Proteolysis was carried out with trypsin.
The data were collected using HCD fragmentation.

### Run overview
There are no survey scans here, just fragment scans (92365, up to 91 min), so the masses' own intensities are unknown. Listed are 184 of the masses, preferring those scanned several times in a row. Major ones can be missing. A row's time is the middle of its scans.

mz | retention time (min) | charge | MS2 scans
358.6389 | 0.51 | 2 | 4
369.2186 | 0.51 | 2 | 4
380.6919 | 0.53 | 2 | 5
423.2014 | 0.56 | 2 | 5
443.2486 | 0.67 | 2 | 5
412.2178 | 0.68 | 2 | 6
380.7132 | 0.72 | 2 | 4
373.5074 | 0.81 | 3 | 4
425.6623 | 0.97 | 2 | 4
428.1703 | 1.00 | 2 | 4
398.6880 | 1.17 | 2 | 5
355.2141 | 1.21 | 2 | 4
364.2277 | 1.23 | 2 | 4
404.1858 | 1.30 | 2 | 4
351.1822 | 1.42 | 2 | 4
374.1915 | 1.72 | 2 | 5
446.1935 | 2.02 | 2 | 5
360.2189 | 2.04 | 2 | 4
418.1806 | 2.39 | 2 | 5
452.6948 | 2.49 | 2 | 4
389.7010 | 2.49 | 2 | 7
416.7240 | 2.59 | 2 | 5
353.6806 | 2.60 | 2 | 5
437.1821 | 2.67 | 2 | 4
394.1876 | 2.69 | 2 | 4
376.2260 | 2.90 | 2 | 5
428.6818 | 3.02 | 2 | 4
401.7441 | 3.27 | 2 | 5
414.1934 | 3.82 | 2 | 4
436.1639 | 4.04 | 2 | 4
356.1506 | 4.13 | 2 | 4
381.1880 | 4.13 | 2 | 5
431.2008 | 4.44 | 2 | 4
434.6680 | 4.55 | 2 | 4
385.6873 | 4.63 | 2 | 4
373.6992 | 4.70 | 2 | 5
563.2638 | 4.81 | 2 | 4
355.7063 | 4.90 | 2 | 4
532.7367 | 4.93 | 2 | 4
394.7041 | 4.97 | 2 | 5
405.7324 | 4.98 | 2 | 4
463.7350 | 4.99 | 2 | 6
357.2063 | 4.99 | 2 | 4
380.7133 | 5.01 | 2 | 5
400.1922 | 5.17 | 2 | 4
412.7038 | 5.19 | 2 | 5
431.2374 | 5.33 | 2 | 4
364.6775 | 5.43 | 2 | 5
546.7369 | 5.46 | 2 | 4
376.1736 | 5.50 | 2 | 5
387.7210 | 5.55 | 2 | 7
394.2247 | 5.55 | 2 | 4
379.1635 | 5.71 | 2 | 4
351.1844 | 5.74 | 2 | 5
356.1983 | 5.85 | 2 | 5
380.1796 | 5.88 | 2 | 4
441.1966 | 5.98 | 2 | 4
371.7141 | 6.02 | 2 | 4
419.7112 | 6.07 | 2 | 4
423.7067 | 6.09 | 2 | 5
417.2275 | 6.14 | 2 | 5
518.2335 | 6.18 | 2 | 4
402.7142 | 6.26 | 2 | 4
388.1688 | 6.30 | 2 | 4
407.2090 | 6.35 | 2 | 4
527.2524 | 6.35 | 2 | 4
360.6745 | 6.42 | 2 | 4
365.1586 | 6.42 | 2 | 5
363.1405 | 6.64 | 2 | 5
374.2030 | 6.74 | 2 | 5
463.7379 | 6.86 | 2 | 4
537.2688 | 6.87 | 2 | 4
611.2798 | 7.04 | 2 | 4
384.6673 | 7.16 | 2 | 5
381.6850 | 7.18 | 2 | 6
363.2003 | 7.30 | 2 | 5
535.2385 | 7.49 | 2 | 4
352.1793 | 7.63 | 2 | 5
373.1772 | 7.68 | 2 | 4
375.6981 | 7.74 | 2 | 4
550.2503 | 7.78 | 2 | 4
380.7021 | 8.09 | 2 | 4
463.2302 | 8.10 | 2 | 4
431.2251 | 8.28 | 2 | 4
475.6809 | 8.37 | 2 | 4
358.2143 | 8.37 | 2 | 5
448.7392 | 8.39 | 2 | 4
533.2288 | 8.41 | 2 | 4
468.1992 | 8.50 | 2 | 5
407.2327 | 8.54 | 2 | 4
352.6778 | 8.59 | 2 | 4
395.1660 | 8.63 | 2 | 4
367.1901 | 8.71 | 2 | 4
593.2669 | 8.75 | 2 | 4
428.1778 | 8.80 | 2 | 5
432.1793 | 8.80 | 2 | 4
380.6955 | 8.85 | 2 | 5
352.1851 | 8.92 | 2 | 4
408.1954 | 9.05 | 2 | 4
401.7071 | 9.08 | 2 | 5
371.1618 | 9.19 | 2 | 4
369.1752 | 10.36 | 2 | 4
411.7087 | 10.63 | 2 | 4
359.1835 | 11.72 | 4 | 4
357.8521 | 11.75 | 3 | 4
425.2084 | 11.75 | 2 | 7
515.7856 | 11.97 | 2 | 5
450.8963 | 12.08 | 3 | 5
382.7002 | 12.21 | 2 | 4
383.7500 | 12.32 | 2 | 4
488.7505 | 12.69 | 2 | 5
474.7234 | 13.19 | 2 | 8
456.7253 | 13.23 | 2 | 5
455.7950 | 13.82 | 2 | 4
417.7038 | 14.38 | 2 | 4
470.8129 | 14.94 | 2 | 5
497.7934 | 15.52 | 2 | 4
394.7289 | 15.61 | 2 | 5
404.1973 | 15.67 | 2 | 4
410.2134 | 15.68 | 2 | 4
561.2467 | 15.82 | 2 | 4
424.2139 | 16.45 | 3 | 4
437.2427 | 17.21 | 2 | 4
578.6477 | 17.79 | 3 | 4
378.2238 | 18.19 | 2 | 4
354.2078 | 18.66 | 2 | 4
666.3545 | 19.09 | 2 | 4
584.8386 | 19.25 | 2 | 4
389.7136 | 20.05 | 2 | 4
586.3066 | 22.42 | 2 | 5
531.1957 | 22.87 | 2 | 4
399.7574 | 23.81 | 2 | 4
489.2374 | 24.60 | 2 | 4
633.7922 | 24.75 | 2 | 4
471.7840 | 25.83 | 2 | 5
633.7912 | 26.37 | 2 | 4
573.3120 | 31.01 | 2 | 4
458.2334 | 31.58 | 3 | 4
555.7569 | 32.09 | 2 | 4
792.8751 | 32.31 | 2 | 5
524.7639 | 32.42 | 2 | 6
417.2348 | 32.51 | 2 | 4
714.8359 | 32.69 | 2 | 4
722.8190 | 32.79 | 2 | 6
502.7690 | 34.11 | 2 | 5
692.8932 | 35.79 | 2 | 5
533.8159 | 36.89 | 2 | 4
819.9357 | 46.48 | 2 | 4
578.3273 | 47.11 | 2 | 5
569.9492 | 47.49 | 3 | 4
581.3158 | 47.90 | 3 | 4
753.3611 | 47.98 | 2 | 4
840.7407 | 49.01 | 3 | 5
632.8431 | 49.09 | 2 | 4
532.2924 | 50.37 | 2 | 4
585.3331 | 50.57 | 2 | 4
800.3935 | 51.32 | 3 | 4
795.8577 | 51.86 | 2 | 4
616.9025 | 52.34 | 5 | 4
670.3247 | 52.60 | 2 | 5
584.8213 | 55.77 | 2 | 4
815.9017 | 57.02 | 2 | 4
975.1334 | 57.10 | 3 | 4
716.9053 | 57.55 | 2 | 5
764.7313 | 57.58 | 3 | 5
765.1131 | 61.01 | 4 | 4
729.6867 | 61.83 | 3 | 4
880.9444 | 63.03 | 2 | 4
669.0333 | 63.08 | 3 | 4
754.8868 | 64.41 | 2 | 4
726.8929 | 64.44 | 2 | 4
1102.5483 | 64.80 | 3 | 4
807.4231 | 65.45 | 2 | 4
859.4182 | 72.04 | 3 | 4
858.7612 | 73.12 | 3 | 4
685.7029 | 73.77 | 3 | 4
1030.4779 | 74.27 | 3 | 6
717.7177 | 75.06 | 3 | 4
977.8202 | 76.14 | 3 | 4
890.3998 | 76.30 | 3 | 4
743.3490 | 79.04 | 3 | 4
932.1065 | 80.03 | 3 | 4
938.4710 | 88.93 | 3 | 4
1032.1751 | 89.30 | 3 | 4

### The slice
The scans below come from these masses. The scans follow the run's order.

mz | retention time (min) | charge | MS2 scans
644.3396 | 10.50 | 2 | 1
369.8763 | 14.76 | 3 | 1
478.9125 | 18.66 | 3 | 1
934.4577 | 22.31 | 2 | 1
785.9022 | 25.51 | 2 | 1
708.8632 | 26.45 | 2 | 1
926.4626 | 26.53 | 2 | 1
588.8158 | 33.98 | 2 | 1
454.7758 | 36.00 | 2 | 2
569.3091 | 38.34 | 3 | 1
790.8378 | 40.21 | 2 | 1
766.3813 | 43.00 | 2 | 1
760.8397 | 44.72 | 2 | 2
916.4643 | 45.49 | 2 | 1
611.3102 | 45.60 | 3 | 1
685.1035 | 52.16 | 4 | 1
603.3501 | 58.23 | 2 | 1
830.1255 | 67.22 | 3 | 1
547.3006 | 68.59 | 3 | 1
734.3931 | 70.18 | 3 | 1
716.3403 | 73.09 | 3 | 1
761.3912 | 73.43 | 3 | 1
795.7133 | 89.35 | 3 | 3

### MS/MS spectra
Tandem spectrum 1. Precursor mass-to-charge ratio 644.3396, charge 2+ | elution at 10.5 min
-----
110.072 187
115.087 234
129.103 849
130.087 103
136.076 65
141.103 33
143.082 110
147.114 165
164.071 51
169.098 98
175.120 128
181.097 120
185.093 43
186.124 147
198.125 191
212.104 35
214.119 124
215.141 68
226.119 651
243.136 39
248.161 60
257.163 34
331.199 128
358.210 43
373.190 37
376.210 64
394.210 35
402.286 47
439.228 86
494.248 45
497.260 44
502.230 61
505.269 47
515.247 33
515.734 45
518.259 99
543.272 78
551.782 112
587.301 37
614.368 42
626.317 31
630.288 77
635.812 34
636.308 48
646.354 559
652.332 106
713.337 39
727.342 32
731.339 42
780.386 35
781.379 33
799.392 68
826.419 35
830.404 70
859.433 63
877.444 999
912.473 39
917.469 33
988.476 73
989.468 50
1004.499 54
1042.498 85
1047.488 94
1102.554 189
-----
Peak assignments: 877.444 -> y7, 129.103 -> y1-H2O, 1102.554 -> y9, 147.114 -> y1, 186.124 -> b2, 551.782 -> y9++, 652.332 -> y5, 130.087 -> y1-NH3, 169.098 -> b2-NH3, 439.228 -> y7++, 543.272 -> y9-NH3++, 630.288 -> PQFEQ internal, 988.476 -> y8-NH3, 859.433 -> y7-H2O, 502.230 -> PQFE internal, 248.161 -> y2, 505.269 -> y4, 494.248 -> y8-H2O++, 358.210 -> y3-H2O, 731.339 -> PQFEQT internal, 373.190 -> PQF internal, 780.386 -> y6, 394.210 -> b4-NH3, 727.342 -> PQPQFE internal
Peptide call: GKPQPQFEQTK (0.99)

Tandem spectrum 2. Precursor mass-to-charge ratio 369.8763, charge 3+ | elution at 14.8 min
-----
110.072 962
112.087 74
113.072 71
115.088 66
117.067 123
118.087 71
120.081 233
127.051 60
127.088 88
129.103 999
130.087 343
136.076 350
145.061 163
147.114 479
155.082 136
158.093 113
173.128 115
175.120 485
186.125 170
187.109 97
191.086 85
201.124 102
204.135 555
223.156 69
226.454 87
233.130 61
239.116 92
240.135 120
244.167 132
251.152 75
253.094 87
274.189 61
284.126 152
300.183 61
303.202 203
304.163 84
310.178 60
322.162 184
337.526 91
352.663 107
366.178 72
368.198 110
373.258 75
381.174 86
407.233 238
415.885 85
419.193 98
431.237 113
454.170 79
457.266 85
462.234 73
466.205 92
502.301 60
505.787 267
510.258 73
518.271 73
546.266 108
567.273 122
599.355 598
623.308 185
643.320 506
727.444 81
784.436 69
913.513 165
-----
Peak assignments: 599.355 -> y5, 175.120 -> y1, 505.787 -> y9++, 913.513 -> y8, 158.093 -> y1-NH3, 337.526 -> y9+++, 381.174 -> b4, 457.266 -> y8++, 727.444 -> y6, 373.258 -> y3, 112.087 -> imm(R-NH3), 300.183 -> y5++, 274.189 -> y2, 502.301 -> y4
Peptide call: PPGEKPEVVR (0.99)

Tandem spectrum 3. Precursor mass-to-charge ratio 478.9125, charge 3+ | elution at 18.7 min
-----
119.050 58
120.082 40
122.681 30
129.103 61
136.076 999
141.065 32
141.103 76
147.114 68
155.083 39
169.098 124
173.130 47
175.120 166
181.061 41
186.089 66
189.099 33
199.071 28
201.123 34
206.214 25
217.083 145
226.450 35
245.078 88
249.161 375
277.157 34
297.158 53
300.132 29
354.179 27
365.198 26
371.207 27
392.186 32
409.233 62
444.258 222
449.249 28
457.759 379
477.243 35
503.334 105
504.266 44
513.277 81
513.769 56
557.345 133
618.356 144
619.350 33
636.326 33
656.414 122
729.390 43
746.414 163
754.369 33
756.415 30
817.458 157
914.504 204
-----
Peak assignments: 136.076 -> imm(Y), 457.759 -> y8++, 249.161 -> a2, 914.504 -> y8, 175.120 -> y1, 746.414 -> y6, 817.458 -> y7, 217.083 -> DT internal, 618.356 -> y5, 169.098 -> PA internal, 503.334 -> y4, 245.078 -> DE internal, 513.277 -> y9-H2O++, 141.103 -> PA-CO internal, 409.233 -> y7++, 513.769 -> y9-NH3++, 297.158 -> PAQ internal, 173.130 -> TV-CO internal, 729.390 -> y6-NH3, 201.123 -> TV internal, 277.157 -> b2, 636.326 -> y11++, 392.186 -> b3, 199.071 -> DT-H2O internal, 449.249 -> y8-NH3++, 365.198 -> y6-NH3++
Peptide call: YLDEPAQDTVKR (0.99)

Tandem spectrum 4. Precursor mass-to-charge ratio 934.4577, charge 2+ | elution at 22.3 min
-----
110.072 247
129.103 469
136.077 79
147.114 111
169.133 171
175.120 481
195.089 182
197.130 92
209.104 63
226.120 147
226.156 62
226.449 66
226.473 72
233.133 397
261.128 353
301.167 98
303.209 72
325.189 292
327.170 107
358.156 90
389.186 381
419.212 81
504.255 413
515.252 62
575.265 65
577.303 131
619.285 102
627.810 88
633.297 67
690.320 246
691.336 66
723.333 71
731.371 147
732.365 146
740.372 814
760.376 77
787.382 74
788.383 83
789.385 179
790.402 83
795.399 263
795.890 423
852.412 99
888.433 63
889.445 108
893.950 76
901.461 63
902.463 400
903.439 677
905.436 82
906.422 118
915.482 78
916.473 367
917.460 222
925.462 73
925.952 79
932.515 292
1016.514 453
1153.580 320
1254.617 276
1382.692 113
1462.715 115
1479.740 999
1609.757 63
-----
Peak assignments: 1479.740 -> y14, 740.372 -> y14++, 903.439 -> y9, 175.120 -> y1, 1016.514 -> y10, 795.890 -> y15-NH3++, 504.255 -> y5, 902.463 -> p-CH4SO++, 233.133 -> a2, 389.186 -> b3, 261.128 -> b2, 1153.580 -> y11, 325.189 -> b3-CH4SO, 1254.617 -> y12, 795.399 -> y15-H2O++, 110.072 -> imm(H), 690.320 -> y7, 789.385 -> y8, 226.120 -> QP internal, 731.371 -> y14-H2O++, 1462.715 -> y14-NH3, 1382.692 -> y13, 327.170 -> PQT internal, 619.285 -> y6, 852.412 -> b7, 197.130 -> b2-CH4SO, 627.810 -> y12++, 925.952 -> p-NH3++, 925.462 -> p-H2O++
Peptide call: M(+15.99)IQPQTHLNVADNSGAR (0.99)

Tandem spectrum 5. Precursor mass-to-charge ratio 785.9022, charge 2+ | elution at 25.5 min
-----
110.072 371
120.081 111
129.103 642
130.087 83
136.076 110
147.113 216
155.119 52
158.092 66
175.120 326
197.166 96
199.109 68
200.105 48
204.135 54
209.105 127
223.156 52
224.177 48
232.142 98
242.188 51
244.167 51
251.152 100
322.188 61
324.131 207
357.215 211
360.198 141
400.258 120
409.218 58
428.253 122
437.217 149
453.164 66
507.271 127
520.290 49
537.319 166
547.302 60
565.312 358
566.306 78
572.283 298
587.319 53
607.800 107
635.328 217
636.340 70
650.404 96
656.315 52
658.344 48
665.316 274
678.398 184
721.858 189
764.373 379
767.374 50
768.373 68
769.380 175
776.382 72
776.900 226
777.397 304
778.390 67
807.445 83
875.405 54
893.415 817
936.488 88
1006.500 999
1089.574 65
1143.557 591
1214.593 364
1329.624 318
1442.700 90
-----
Peak assignments: 1006.500 -> y9, 893.415 -> y8, 1143.557 -> y10, 764.373 -> y7, 110.072 -> imm(H), 1214.593 -> y11, 565.312 -> b5, 175.120 -> y1, 1329.624 -> y12, 777.397 -> p-NH3++, 572.283 -> y10++, 665.316 -> y12++, 776.900 -> p-H2O++, 635.328 -> y6, 357.215 -> b3, 324.131 -> DAH internal, 721.858 -> y13++, 678.398 -> b6, 537.319 -> a5, 437.217 -> LDAH internal, 360.198 -> y4, 209.105 -> AH internal, 507.271 -> y5, 428.253 -> b4, 400.258 -> a4, 120.081 -> imm(F), 607.800 -> y11++, 251.152 -> HL internal, 232.142 -> y2, 650.404 -> a6, 1442.700 -> y13, 936.488 -> b8, 807.445 -> b7, 158.092 -> y1-NH3, 322.188 -> AHL internal, 547.302 -> b5-H2O, 875.405 -> y8-H2O, 223.156 -> HL-CO internal, 656.315 -> y12-H2O++, 242.188 -> b2, 224.177 -> b2-H2O
Peptide call: KLDAHLEEQFGAGR (0.99)

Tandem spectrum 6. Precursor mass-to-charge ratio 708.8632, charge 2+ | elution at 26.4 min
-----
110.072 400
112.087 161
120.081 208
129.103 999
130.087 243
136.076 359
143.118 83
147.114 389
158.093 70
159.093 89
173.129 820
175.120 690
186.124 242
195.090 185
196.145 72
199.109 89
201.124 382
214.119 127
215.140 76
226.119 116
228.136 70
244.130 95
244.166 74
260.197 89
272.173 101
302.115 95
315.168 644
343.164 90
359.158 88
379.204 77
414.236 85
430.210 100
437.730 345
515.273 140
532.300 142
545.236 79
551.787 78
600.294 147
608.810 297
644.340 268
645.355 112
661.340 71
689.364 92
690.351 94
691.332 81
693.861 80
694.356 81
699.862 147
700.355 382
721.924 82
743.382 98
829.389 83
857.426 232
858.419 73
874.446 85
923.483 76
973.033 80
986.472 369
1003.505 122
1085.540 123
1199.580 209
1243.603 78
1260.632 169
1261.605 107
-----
Peak assignments: 173.129 -> a2, 175.120 -> y1, 315.168 -> b3, 700.355 -> p-NH3++, 201.124 -> b2, 986.472 -> y8-NH3, 437.730 -> y7++, 608.810 -> y10++, 186.124 -> NV-CO internal, 857.426 -> y7-NH3, 1199.580 -> y10-NH3, 112.087 -> imm(R-NH3), 699.862 -> p-H2O++, 600.294 -> y10-NH3++, 532.300 -> y4, 515.273 -> y4-NH3, 214.119 -> NV internal, 1085.540 -> y9-NH3, 1003.505 -> y8, 743.382 -> y6-NH3, 343.164 -> NVE internal, 414.236 -> b4, 874.446 -> y7, 551.787 -> y9++, 661.340 -> y5, 158.093 -> y1-NH3, 228.136 -> IN internal
Peptide call: SINVENVESNRR (0.99)

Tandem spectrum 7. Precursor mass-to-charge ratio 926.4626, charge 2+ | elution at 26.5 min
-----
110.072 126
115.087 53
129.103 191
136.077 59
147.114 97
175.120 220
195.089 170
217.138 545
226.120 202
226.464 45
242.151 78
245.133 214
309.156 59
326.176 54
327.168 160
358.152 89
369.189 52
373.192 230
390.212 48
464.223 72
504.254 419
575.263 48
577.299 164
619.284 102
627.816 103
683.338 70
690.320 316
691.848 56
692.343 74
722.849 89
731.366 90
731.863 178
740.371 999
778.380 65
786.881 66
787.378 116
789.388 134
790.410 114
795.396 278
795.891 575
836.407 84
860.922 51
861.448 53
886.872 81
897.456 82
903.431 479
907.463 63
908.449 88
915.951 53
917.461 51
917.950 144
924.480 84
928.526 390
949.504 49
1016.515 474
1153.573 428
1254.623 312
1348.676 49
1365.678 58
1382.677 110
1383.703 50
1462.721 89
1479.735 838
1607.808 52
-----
Compared with scan 4, the neutral mass is about 15.99 Da lighter. The peaks in common include scan 4's y9, y10, y11, y12, y12++, y13, y14 and y14++. Shifted by that mass: that scan's b2 to 245.133, b3 to 373.192, b7 to 836.407.
Peak assignments: 740.371 -> y14++, 1479.735 -> y14, 795.891 -> y15-NH3++, 217.138 -> a2, 903.431 -> y9, 1016.515 -> y10, 1153.573 -> y11, 504.254 -> y5, 690.320 -> y7, 1254.623 -> y12, 795.396 -> y15-H2O++, 373.192 -> b3, 175.120 -> y1, 245.133 -> b2, 226.120 -> QP internal, 731.863 -> b13++, 327.168 -> PQT internal, 917.950 -> p-NH3++, 789.388 -> y8, 110.072 -> imm(H), 1382.677 -> y13, 627.816 -> y12++, 619.284 -> y6, 731.366 -> y14-H2O++, 1462.721 -> b13, 836.407 -> b7, 242.151 -> IQ internal, 692.343 -> y13++ isotope, 683.338 -> y13-NH3++, 309.156 -> PQT-H2O internal, 691.848 -> y13++, 1607.808 -> y15, 917.461 -> p-H2O++, 949.504 -> b8, 1348.676 -> b12, 390.212 -> y4
Peptide call: MIQPQTHLNVADNSGAR (0.99)

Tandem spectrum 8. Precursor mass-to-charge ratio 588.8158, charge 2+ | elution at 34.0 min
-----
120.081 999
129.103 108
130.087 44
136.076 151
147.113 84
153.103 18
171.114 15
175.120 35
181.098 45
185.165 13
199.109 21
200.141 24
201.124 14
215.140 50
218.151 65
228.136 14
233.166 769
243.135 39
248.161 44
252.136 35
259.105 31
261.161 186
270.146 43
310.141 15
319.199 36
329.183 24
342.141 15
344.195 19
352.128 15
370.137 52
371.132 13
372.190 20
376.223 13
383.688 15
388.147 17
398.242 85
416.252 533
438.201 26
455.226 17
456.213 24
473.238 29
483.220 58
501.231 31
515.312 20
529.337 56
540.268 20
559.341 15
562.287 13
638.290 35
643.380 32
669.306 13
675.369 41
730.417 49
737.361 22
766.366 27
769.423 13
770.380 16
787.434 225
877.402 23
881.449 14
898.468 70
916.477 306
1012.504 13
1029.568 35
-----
Peak assignments: 120.081 -> imm(F), 233.166 -> a2, 416.252 -> y4, 916.477 -> y9, 787.434 -> y8, 261.161 -> b2, 129.103 -> y1-H2O, 398.242 -> y4-H2O, 147.113 -> y1, 898.468 -> y9-H2O, 218.151 -> y2, 529.337 -> y5, 215.140 -> LE-CO internal, 730.417 -> y7, 181.098 -> PT-H2O internal, 130.087 -> y1-NH3, 270.146 -> PTA internal, 243.135 -> LE internal, 319.199 -> y3, 252.136 -> PTA-H2O internal, 1029.568 -> y10, 643.380 -> y6, 259.105 -> GSN internal, 200.141 -> y2-H2O, 199.109 -> PT internal, 372.190 -> b3-H2O, 388.147 -> EGSN internal, 171.114 -> PT-CO internal, 228.136 -> NL internal, 201.124 -> y2-NH3, 769.423 -> y8-H2O
Peptide call: FLEGSNLPTAK (0.99)

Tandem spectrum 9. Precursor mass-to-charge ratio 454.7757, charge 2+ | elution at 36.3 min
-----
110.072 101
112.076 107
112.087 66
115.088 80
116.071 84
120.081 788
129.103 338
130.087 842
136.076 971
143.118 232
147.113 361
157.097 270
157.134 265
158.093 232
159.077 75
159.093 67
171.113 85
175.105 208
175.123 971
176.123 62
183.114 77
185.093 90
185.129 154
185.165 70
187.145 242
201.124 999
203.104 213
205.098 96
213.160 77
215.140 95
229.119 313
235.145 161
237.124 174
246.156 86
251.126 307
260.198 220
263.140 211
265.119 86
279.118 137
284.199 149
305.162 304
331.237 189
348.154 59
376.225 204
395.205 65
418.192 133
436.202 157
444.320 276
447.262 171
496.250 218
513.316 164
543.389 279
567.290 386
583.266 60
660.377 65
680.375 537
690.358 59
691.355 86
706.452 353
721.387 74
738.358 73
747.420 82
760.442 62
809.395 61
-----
Peak assignments: 136.076 -> imm(Y), 130.087 -> y1-NH3, 147.113 -> y1, 706.452 -> y6, 129.103 -> y1-H2O, 543.389 -> y5, 444.320 -> y4, 260.198 -> y2, 203.104 -> b2, 376.225 -> YVL internal, 331.237 -> y3, 447.262 -> YVLA internal, 284.199 -> VLA internal, 185.093 -> b2-H2O, 348.154 -> b3-H2O
Peptide call: TTYVLALK (0.99)

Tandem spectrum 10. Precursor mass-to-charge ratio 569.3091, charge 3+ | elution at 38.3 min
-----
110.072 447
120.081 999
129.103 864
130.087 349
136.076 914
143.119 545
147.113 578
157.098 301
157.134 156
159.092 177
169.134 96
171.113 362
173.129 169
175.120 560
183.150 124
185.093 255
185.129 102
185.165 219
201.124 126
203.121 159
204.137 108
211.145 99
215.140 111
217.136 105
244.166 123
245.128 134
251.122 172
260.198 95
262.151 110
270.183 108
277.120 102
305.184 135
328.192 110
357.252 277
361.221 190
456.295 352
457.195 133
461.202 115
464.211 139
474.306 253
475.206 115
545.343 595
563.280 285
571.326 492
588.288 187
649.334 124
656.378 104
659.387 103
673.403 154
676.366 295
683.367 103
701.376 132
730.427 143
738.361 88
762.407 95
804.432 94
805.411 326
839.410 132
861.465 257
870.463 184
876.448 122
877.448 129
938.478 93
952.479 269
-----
Peak assignments: 136.076 -> imm(Y), 545.343 -> y5, 175.120 -> y1, 143.119 -> a2, 171.113 -> b2, 456.295 -> y4-H2O, 474.306 -> y4, 361.221 -> y3, 870.463 -> b8, 673.403 -> y6, 305.184 -> b6-NH3++, 245.128 -> y2-NH3, 262.151 -> y2, 270.183 -> b3, 656.378 -> y6-NH3
Peptide call: LGVVKEEDYQALVSR (0.99)
Likely co-fragmented peptide: SPFEIVSSDR, charge 2, m/z 568.78; its peaks: 185.093 -> b2, 464.211 -> y4, 563.280 -> y5, 676.366 -> y6, 805.411 -> y7, 952.479 -> y8

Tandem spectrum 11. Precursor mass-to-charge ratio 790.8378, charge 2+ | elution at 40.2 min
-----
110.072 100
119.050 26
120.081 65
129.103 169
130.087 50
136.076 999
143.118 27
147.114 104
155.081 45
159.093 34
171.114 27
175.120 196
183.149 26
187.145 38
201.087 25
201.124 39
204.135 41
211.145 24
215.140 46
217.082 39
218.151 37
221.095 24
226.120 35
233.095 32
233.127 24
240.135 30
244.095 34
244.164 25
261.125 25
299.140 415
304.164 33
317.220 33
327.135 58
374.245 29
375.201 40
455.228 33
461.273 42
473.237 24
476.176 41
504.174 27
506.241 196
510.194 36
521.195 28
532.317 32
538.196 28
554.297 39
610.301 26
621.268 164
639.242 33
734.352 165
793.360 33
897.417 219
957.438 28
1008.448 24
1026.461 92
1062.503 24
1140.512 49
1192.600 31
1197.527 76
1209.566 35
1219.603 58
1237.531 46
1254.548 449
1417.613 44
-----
Peak assignments: 136.076 -> imm(Y), 1254.548 -> y11, 299.140 -> a2, 897.417 -> y7, 506.241 -> y4, 175.120 -> y1, 734.352 -> y6, 621.268 -> y5, 1026.461 -> y8, 1197.527 -> y10, 327.135 -> b2, 1140.512 -> y9, 1237.531 -> y11-NH3, 1417.613 -> y12, 375.201 -> y3, 244.095 -> NE internal, 304.164 -> y2, 538.196 -> b5-NH3, 201.087 -> AE internal, 1008.448 -> y8-H2O, 221.095 -> YG internal
Peptide call: YYGGNEYIDMAER (0.99)

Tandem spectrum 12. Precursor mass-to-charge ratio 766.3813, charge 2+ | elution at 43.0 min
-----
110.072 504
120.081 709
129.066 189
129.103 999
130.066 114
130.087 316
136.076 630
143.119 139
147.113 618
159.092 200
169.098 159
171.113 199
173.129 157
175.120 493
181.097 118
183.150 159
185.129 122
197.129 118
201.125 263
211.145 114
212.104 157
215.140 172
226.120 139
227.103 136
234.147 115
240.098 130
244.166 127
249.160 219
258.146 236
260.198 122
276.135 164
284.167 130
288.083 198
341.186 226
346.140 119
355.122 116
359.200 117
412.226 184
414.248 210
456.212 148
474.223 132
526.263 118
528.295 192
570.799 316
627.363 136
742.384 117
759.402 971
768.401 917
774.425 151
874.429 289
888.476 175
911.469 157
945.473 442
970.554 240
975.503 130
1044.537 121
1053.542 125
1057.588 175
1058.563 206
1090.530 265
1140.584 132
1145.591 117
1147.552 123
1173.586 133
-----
Peak assignments: 129.103 -> y1-H2O, 759.402 -> y7, 147.113 -> y1, 945.473 -> y9, 130.087 -> y1-NH3, 874.429 -> y8, 258.146 -> b3, 341.186 -> b4-H2O, 1058.563 -> y10, 456.212 -> b5-H2O, 1173.586 -> y11, 474.223 -> b5, 526.263 -> PNSNL internal, 359.200 -> b4, 742.384 -> y7-NH3, 234.147 -> y2
Peptide call: SGLTDLADPNSNLSK (0.99)

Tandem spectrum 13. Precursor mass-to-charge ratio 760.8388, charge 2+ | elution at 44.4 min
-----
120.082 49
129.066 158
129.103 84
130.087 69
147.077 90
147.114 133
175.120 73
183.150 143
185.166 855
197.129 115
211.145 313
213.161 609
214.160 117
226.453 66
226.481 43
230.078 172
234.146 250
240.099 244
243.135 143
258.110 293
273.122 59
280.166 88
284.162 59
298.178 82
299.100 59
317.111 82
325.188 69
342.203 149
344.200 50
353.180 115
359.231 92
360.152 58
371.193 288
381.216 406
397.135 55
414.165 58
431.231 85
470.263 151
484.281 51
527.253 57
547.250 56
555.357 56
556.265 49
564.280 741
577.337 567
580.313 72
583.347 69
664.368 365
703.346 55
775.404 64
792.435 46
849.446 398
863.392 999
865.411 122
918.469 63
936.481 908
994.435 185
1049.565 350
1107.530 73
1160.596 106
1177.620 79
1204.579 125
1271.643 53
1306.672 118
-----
Peak assignments: 863.392 -> y7, 564.280 -> y4, 994.435 -> y8, 230.078 -> b2, 1204.579 -> y10, 280.166 -> SPL-H2O internal, 317.111 -> b3, 298.178 -> SPL internal, 1107.530 -> y9, 175.120 -> y1, 299.100 -> b3-H2O, 414.165 -> b4, 527.253 -> b5, 547.250 -> y4-NH3, 397.135 -> b4-NH3
Peptide call: DNSPLMPSDPYER (0.99)
Likely co-fragmented peptide: VLEQLSGQSPVFSK, charge 2, m/z 759.91; its peaks: 147.114 -> y1, 213.161 -> b2, 234.146 -> y2, 342.203 -> b3, 381.216 -> y3, 470.263 -> b4, 577.337 -> y5, 583.347 -> b5, 664.368 -> y6, 792.435 -> y7, 849.446 -> y8, 936.481 -> y9, 1049.565 -> y10, 1306.672 -> y12

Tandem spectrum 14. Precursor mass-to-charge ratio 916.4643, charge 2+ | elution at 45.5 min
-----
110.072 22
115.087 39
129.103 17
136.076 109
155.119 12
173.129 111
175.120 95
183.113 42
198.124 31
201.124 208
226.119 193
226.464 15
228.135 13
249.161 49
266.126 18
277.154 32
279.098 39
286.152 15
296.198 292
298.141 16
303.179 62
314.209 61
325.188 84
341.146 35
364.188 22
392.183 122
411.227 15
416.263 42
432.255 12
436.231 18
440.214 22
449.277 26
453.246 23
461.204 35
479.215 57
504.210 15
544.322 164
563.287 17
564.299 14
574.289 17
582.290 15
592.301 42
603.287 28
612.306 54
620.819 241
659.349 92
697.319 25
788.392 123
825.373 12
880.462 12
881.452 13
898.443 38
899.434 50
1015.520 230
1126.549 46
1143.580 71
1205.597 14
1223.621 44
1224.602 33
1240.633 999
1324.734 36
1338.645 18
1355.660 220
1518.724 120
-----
Peak assignments: 1240.633 -> y10, 296.198 -> b3-H2O, 620.819 -> y10++, 1015.520 -> y8, 1355.660 -> y11, 201.124 -> b2, 226.119 -> PQ internal, 544.322 -> y4, 788.392 -> y6, 392.183 -> IYD internal, 1518.724 -> y12, 173.129 -> a2, 136.076 -> imm(Y), 175.120 -> y1, 659.349 -> y5, 325.188 -> PQV internal, 1143.580 -> y9, 303.179 -> y2, 314.209 -> b3, 479.215 -> SIYD internal, 612.306 -> y10-NH3++, 249.161 -> IY-CO internal, 1126.549 -> y9-NH3, 416.263 -> y3, 592.301 -> b5, 183.113 -> b2-H2O, 279.098 -> YD internal, 898.443 -> y7-H2O, 341.146 -> DPQ internal, 277.154 -> IY internal, 198.124 -> PQ-CO internal, 697.319 -> PQVQED internal, 453.246 -> PQVQ internal, 364.188 -> SIY internal, 440.214 -> DPQV internal, 1338.645 -> y11-NH3, 563.287 -> y9-H2O++, 574.289 -> b5-H2O, 504.210 -> YDPQ internal, 582.290 -> PQVQE internal, 286.152 -> y2-NH3, 228.135 -> QV internal
Peptide call: LSIYDPQVQEDQIQR (0.99)

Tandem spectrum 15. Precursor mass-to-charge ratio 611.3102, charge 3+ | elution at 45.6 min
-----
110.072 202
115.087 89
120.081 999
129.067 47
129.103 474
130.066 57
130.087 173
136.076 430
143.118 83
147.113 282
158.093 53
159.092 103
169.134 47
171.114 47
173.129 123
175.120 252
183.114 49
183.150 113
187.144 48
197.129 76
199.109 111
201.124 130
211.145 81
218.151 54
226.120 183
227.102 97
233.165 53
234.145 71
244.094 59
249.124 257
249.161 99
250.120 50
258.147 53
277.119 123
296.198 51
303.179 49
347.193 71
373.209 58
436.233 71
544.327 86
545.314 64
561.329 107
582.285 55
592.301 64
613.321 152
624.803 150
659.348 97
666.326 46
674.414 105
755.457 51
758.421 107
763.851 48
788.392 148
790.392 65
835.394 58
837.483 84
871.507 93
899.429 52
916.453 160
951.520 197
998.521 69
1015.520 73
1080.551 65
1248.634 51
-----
The same neutral mass as scan 14, in a different charge state and at about the same time. The peaks in common include that scan's b2, b5, y1, y2, y4, y5, y6 and y8.
Peak assignments: 136.076 -> imm(Y), 175.120 -> y1, 916.453 -> y7, 788.392 -> y6, 201.124 -> b2, 173.129 -> a2, 659.348 -> y5, 544.327 -> y4, 1015.520 -> y8, 592.301 -> b5, 158.093 -> y1-NH3, 899.429 -> y7-NH3, 296.198 -> b3-H2O, 183.114 -> b2-H2O, 303.179 -> y2
Peptide call: LSIYDPQVQEDQIQR (0.99)

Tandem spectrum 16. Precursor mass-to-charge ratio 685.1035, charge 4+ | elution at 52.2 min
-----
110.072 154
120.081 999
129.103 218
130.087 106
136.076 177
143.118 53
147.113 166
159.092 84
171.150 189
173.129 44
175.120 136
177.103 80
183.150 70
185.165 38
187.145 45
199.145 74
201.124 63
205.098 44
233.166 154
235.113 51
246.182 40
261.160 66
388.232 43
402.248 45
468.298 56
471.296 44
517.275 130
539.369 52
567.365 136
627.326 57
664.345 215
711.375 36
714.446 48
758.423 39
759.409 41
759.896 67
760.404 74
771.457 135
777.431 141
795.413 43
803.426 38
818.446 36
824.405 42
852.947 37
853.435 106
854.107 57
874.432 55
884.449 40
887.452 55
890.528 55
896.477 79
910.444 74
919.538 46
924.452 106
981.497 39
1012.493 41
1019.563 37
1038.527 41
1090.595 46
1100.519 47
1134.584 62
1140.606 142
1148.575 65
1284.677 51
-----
Peak assignments: 120.081 -> imm(F), 664.345 -> y5, 233.166 -> LF-CO internal, 110.072 -> imm(H), 777.431 -> y6, 175.120 -> y1, 567.365 -> b5, 771.457 -> b7, 517.275 -> y4, 924.452 -> b17++, 177.103 -> FG-CO internal, 760.404 -> y6-NH3, 910.444 -> y16++, 759.896 -> y13++, 261.160 -> LF internal, 1148.575 -> b10, 201.124 -> TV internal, 468.298 -> b4, 539.369 -> a5, 1284.677 -> y11, 1090.595 -> y9, 205.098 -> FG internal, 173.129 -> TV-CO internal, 388.232 -> y3, 795.413 -> y14++, 824.405 -> b15++, 759.409 -> y6-H2O, 1012.493 -> y18++, 1019.563 -> y8, 711.375 -> y12++
Peptide call: RPLTVFGFDDAPHGHAEILFENVR (0.99)

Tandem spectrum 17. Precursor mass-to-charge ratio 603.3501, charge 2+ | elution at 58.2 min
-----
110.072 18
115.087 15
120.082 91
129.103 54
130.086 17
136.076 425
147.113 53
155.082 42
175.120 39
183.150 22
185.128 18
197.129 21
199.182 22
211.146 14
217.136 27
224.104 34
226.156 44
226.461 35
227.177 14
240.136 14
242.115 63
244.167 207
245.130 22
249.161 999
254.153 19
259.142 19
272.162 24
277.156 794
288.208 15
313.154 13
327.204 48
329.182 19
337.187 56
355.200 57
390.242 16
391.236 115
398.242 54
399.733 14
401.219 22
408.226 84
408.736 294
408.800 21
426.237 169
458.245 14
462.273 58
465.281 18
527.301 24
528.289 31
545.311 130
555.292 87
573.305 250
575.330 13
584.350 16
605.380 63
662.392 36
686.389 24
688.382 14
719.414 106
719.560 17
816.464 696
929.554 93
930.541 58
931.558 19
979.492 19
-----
Peak assignments: 249.161 -> a2, 277.156 -> b2, 816.464 -> y8, 136.076 -> imm(Y), 408.736 -> y8++, 573.305 -> PGSLAF internal, 244.167 -> y2, 426.237 -> PGSLA internal, 391.236 -> y3, 719.414 -> y7, 929.554 -> y9, 120.082 -> imm(F), 242.115 -> PGS internal, 462.273 -> y4, 355.200 -> IPGS internal, 129.103 -> y1-H2O, 147.113 -> y1, 226.156 -> y2-H2O, 155.082 -> PG internal, 662.392 -> y6, 224.104 -> PGS-H2O internal, 217.136 -> FP-CO internal, 272.162 -> SLA internal, 183.150 -> IP-CO internal, 245.130 -> FP internal, 329.182 -> GSLA internal, 254.153 -> SLA-H2O internal, 259.142 -> b2-H2O, 185.128 -> LA internal, 465.281 -> y9++, 130.086 -> y1-NH3, 390.242 -> b3, 399.733 -> y8-H2O++, 211.146 -> IP internal
Peptide call: IYIPGSLAFPK (0.50) / LYIPGSLAFPK (0.50)

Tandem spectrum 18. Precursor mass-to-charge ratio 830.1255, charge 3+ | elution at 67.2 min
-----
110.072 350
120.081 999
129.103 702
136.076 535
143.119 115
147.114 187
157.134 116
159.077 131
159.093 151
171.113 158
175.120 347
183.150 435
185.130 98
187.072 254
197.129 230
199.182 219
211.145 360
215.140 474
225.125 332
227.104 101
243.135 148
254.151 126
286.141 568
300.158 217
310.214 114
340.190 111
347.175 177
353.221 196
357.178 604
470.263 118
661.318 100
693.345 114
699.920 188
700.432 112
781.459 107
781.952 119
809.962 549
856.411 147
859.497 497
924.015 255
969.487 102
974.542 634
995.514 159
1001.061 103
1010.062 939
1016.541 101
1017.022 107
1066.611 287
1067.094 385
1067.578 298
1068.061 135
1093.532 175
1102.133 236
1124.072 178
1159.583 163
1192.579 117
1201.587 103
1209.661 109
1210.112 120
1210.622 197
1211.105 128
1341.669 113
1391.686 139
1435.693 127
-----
Peak assignments: 1010.062 -> y19++, 974.542 -> y18++, 357.178 -> b4, 286.141 -> b3, 809.962 -> y15++, 136.076 -> imm(Y), 859.497 -> y16++, 175.120 -> y1, 1066.611 -> y20++, 924.015 -> y17++, 187.072 -> b2, 1102.133 -> y21++, 699.920 -> y13++, 159.077 -> a2, 470.263 -> b5, 781.459 -> y14++, 1001.061 -> y19-H2O++
Peptide call: DAVAIATEVGYPVVVRPSYVLGGR (0.90)

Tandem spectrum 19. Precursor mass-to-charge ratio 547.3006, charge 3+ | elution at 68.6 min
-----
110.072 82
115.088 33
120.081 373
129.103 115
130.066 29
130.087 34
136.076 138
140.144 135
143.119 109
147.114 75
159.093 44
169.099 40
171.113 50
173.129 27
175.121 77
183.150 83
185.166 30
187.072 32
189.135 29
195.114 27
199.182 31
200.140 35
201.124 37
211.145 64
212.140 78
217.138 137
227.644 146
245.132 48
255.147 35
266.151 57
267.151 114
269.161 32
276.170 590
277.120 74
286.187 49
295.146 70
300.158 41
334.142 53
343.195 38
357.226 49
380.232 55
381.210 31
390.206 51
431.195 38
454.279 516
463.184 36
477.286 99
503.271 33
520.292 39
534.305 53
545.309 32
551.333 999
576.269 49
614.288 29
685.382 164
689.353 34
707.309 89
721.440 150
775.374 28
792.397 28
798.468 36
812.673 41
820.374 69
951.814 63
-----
Peak assignments: 551.333 -> y5, 276.170 -> y5++, 454.279 -> y4, 120.081 -> imm(F), 721.440 -> y7, 227.644 -> y4++, 217.138 -> a2, 143.119 -> LG-CO internal, 707.309 -> b6, 183.150 -> IP-CO internal, 277.120 -> EF internal, 211.145 -> IP internal, 266.151 -> PPA internal, 334.142 -> GEF internal, 534.305 -> y5-NH3, 390.206 -> FEL internal, 171.113 -> LG internal, 357.226 -> y3, 286.187 -> y2, 245.132 -> b2, 300.158 -> LGE internal, 169.099 -> PA internal, 431.195 -> b4, 463.184 -> GEFE internal, 187.072 -> GE internal, 269.161 -> y2-NH3, 189.135 -> y1, 195.114 -> PP internal
Peptide call: MLGEFELVGIPPAPR(+14.02) (0.85) / other (0.15)

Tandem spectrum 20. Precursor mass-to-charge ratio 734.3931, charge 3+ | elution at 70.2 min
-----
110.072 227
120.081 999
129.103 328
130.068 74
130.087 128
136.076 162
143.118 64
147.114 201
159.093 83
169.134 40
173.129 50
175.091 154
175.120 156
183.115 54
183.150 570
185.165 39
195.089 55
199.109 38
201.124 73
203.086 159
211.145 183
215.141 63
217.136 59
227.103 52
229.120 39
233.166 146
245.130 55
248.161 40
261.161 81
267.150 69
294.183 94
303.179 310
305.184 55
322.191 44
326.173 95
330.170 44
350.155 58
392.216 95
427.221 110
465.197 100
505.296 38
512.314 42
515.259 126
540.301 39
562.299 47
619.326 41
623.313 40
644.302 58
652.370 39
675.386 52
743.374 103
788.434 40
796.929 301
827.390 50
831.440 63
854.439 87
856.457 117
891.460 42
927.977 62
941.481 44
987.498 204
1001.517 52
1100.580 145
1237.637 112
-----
Peak assignments: 183.150 -> a2, 303.179 -> y2, 110.072 -> imm(H), 987.498 -> y8, 211.145 -> b2, 175.120 -> y1, 1100.580 -> y9, 515.259 -> y4, 856.457 -> y7, 1237.637 -> y10, 427.221 -> b4, 743.374 -> y6, 326.173 -> DLP internal, 294.183 -> b3-H2O, 831.440 -> y14++, 644.302 -> y5, 675.386 -> PLDVHL internal, 562.299 -> PLDVH internal, 330.170 -> ITD internal, 512.314 -> a5, 619.326 -> y10++, 540.301 -> b5
Peptide call: PITDLPLDVHLMIVEPDQR (0.99)

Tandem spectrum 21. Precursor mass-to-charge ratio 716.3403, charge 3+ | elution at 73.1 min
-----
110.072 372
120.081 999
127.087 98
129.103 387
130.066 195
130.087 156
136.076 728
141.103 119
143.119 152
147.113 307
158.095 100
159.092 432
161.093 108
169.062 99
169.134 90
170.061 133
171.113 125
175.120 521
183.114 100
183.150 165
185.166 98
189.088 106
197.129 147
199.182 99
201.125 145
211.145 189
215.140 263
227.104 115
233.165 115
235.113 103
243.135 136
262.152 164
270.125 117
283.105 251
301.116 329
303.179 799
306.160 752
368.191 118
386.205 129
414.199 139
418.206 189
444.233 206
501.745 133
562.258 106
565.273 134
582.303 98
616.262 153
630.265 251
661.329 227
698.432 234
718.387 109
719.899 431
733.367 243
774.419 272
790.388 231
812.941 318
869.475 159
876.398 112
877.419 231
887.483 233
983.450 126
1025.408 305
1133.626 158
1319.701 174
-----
Peak assignments: no ion series assigned
Peptide call: unknown

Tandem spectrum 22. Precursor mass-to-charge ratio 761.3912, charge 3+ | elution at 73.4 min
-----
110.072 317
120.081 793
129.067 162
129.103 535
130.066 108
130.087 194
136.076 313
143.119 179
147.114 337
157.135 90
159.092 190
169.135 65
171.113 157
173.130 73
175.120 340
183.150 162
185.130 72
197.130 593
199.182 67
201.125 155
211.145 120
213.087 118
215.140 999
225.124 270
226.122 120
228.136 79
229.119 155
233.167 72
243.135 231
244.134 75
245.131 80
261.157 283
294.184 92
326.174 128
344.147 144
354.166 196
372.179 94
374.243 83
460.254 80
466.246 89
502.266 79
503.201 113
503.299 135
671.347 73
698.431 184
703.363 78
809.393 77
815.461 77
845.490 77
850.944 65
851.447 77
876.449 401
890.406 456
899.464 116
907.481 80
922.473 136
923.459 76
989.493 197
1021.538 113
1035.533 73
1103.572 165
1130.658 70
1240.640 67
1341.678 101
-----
Peak assignments: 215.140 -> a2, 120.081 -> imm(F), 129.103 -> y1-H2O, 876.449 -> y7, 147.114 -> y1, 110.072 -> imm(H), 261.157 -> y2, 225.124 -> b2-H2O, 243.135 -> b2, 354.166 -> b3-H2O, 130.087 -> y1-NH3, 1103.572 -> y9, 183.150 -> LP-CO internal, 201.125 -> ID-CO internal, 229.119 -> ID internal, 344.147 -> IDD internal, 211.145 -> LP internal, 899.464 -> y15++, 1341.678 -> y11, 372.179 -> b3, 466.246 -> ITHN internal, 374.243 -> y3, 245.131 -> PF internal, 228.136 -> NL internal, 244.134 -> y2-NH3, 671.347 -> y11++, 1240.640 -> y10
Peptide call: EIEIDDLITHNLPFEEINK (0.99)

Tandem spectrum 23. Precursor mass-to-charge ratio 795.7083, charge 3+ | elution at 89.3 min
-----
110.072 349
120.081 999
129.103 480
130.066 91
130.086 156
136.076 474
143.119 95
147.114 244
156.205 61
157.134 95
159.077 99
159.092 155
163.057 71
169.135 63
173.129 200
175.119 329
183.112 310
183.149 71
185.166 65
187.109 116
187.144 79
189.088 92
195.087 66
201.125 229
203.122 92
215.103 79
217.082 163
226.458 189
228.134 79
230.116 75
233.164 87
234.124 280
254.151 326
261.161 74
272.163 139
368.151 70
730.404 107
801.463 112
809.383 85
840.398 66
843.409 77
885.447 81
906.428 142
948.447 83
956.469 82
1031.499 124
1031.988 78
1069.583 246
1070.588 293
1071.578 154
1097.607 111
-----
Peak assignments: no ion series assigned
Peptide call: no reliable match

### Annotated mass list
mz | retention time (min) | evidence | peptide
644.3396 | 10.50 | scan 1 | GKPQPQFEQTK
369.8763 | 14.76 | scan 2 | PPGEKPEVVR
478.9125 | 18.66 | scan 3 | YLDEPAQDTVKR
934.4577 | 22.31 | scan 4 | M(+15.99)IQPQTHLNVADNSGAR
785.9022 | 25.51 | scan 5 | KLDAHLEEQFGAGR
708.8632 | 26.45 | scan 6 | SINVENVESNRR
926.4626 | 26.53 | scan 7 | MIQPQTHLNVADNSGAR
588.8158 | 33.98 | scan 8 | FLEGSNLPTAK
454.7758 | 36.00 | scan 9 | TTYVLALK
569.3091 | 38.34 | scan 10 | LGVVKEEDYQALVSR
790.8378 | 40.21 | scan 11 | YYGGNEYIDMAER
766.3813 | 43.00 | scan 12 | SGLTDLADPNSNLSK
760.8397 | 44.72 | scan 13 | DNSPLMPSDPYER
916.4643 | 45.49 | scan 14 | LSIYDPQVQEDQIQR
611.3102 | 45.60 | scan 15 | LSIYDPQVQEDQIQR
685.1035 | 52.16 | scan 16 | RPLTVFGFDDAPHGHAEILFENVR
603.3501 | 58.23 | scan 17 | IYIPGSLAFPK (I or L uncertain)
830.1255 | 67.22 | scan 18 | DAVAIATEVGYPVVVRPSYVLGGR
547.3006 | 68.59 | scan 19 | MLGEFELVGIPPAPR(+14.02)
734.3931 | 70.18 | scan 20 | PITDLPLDVHLMIVEPDQR
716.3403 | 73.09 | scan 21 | unlabelled
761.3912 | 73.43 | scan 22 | EIEIDDLITHNLPFEEINK
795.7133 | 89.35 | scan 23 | unlabelled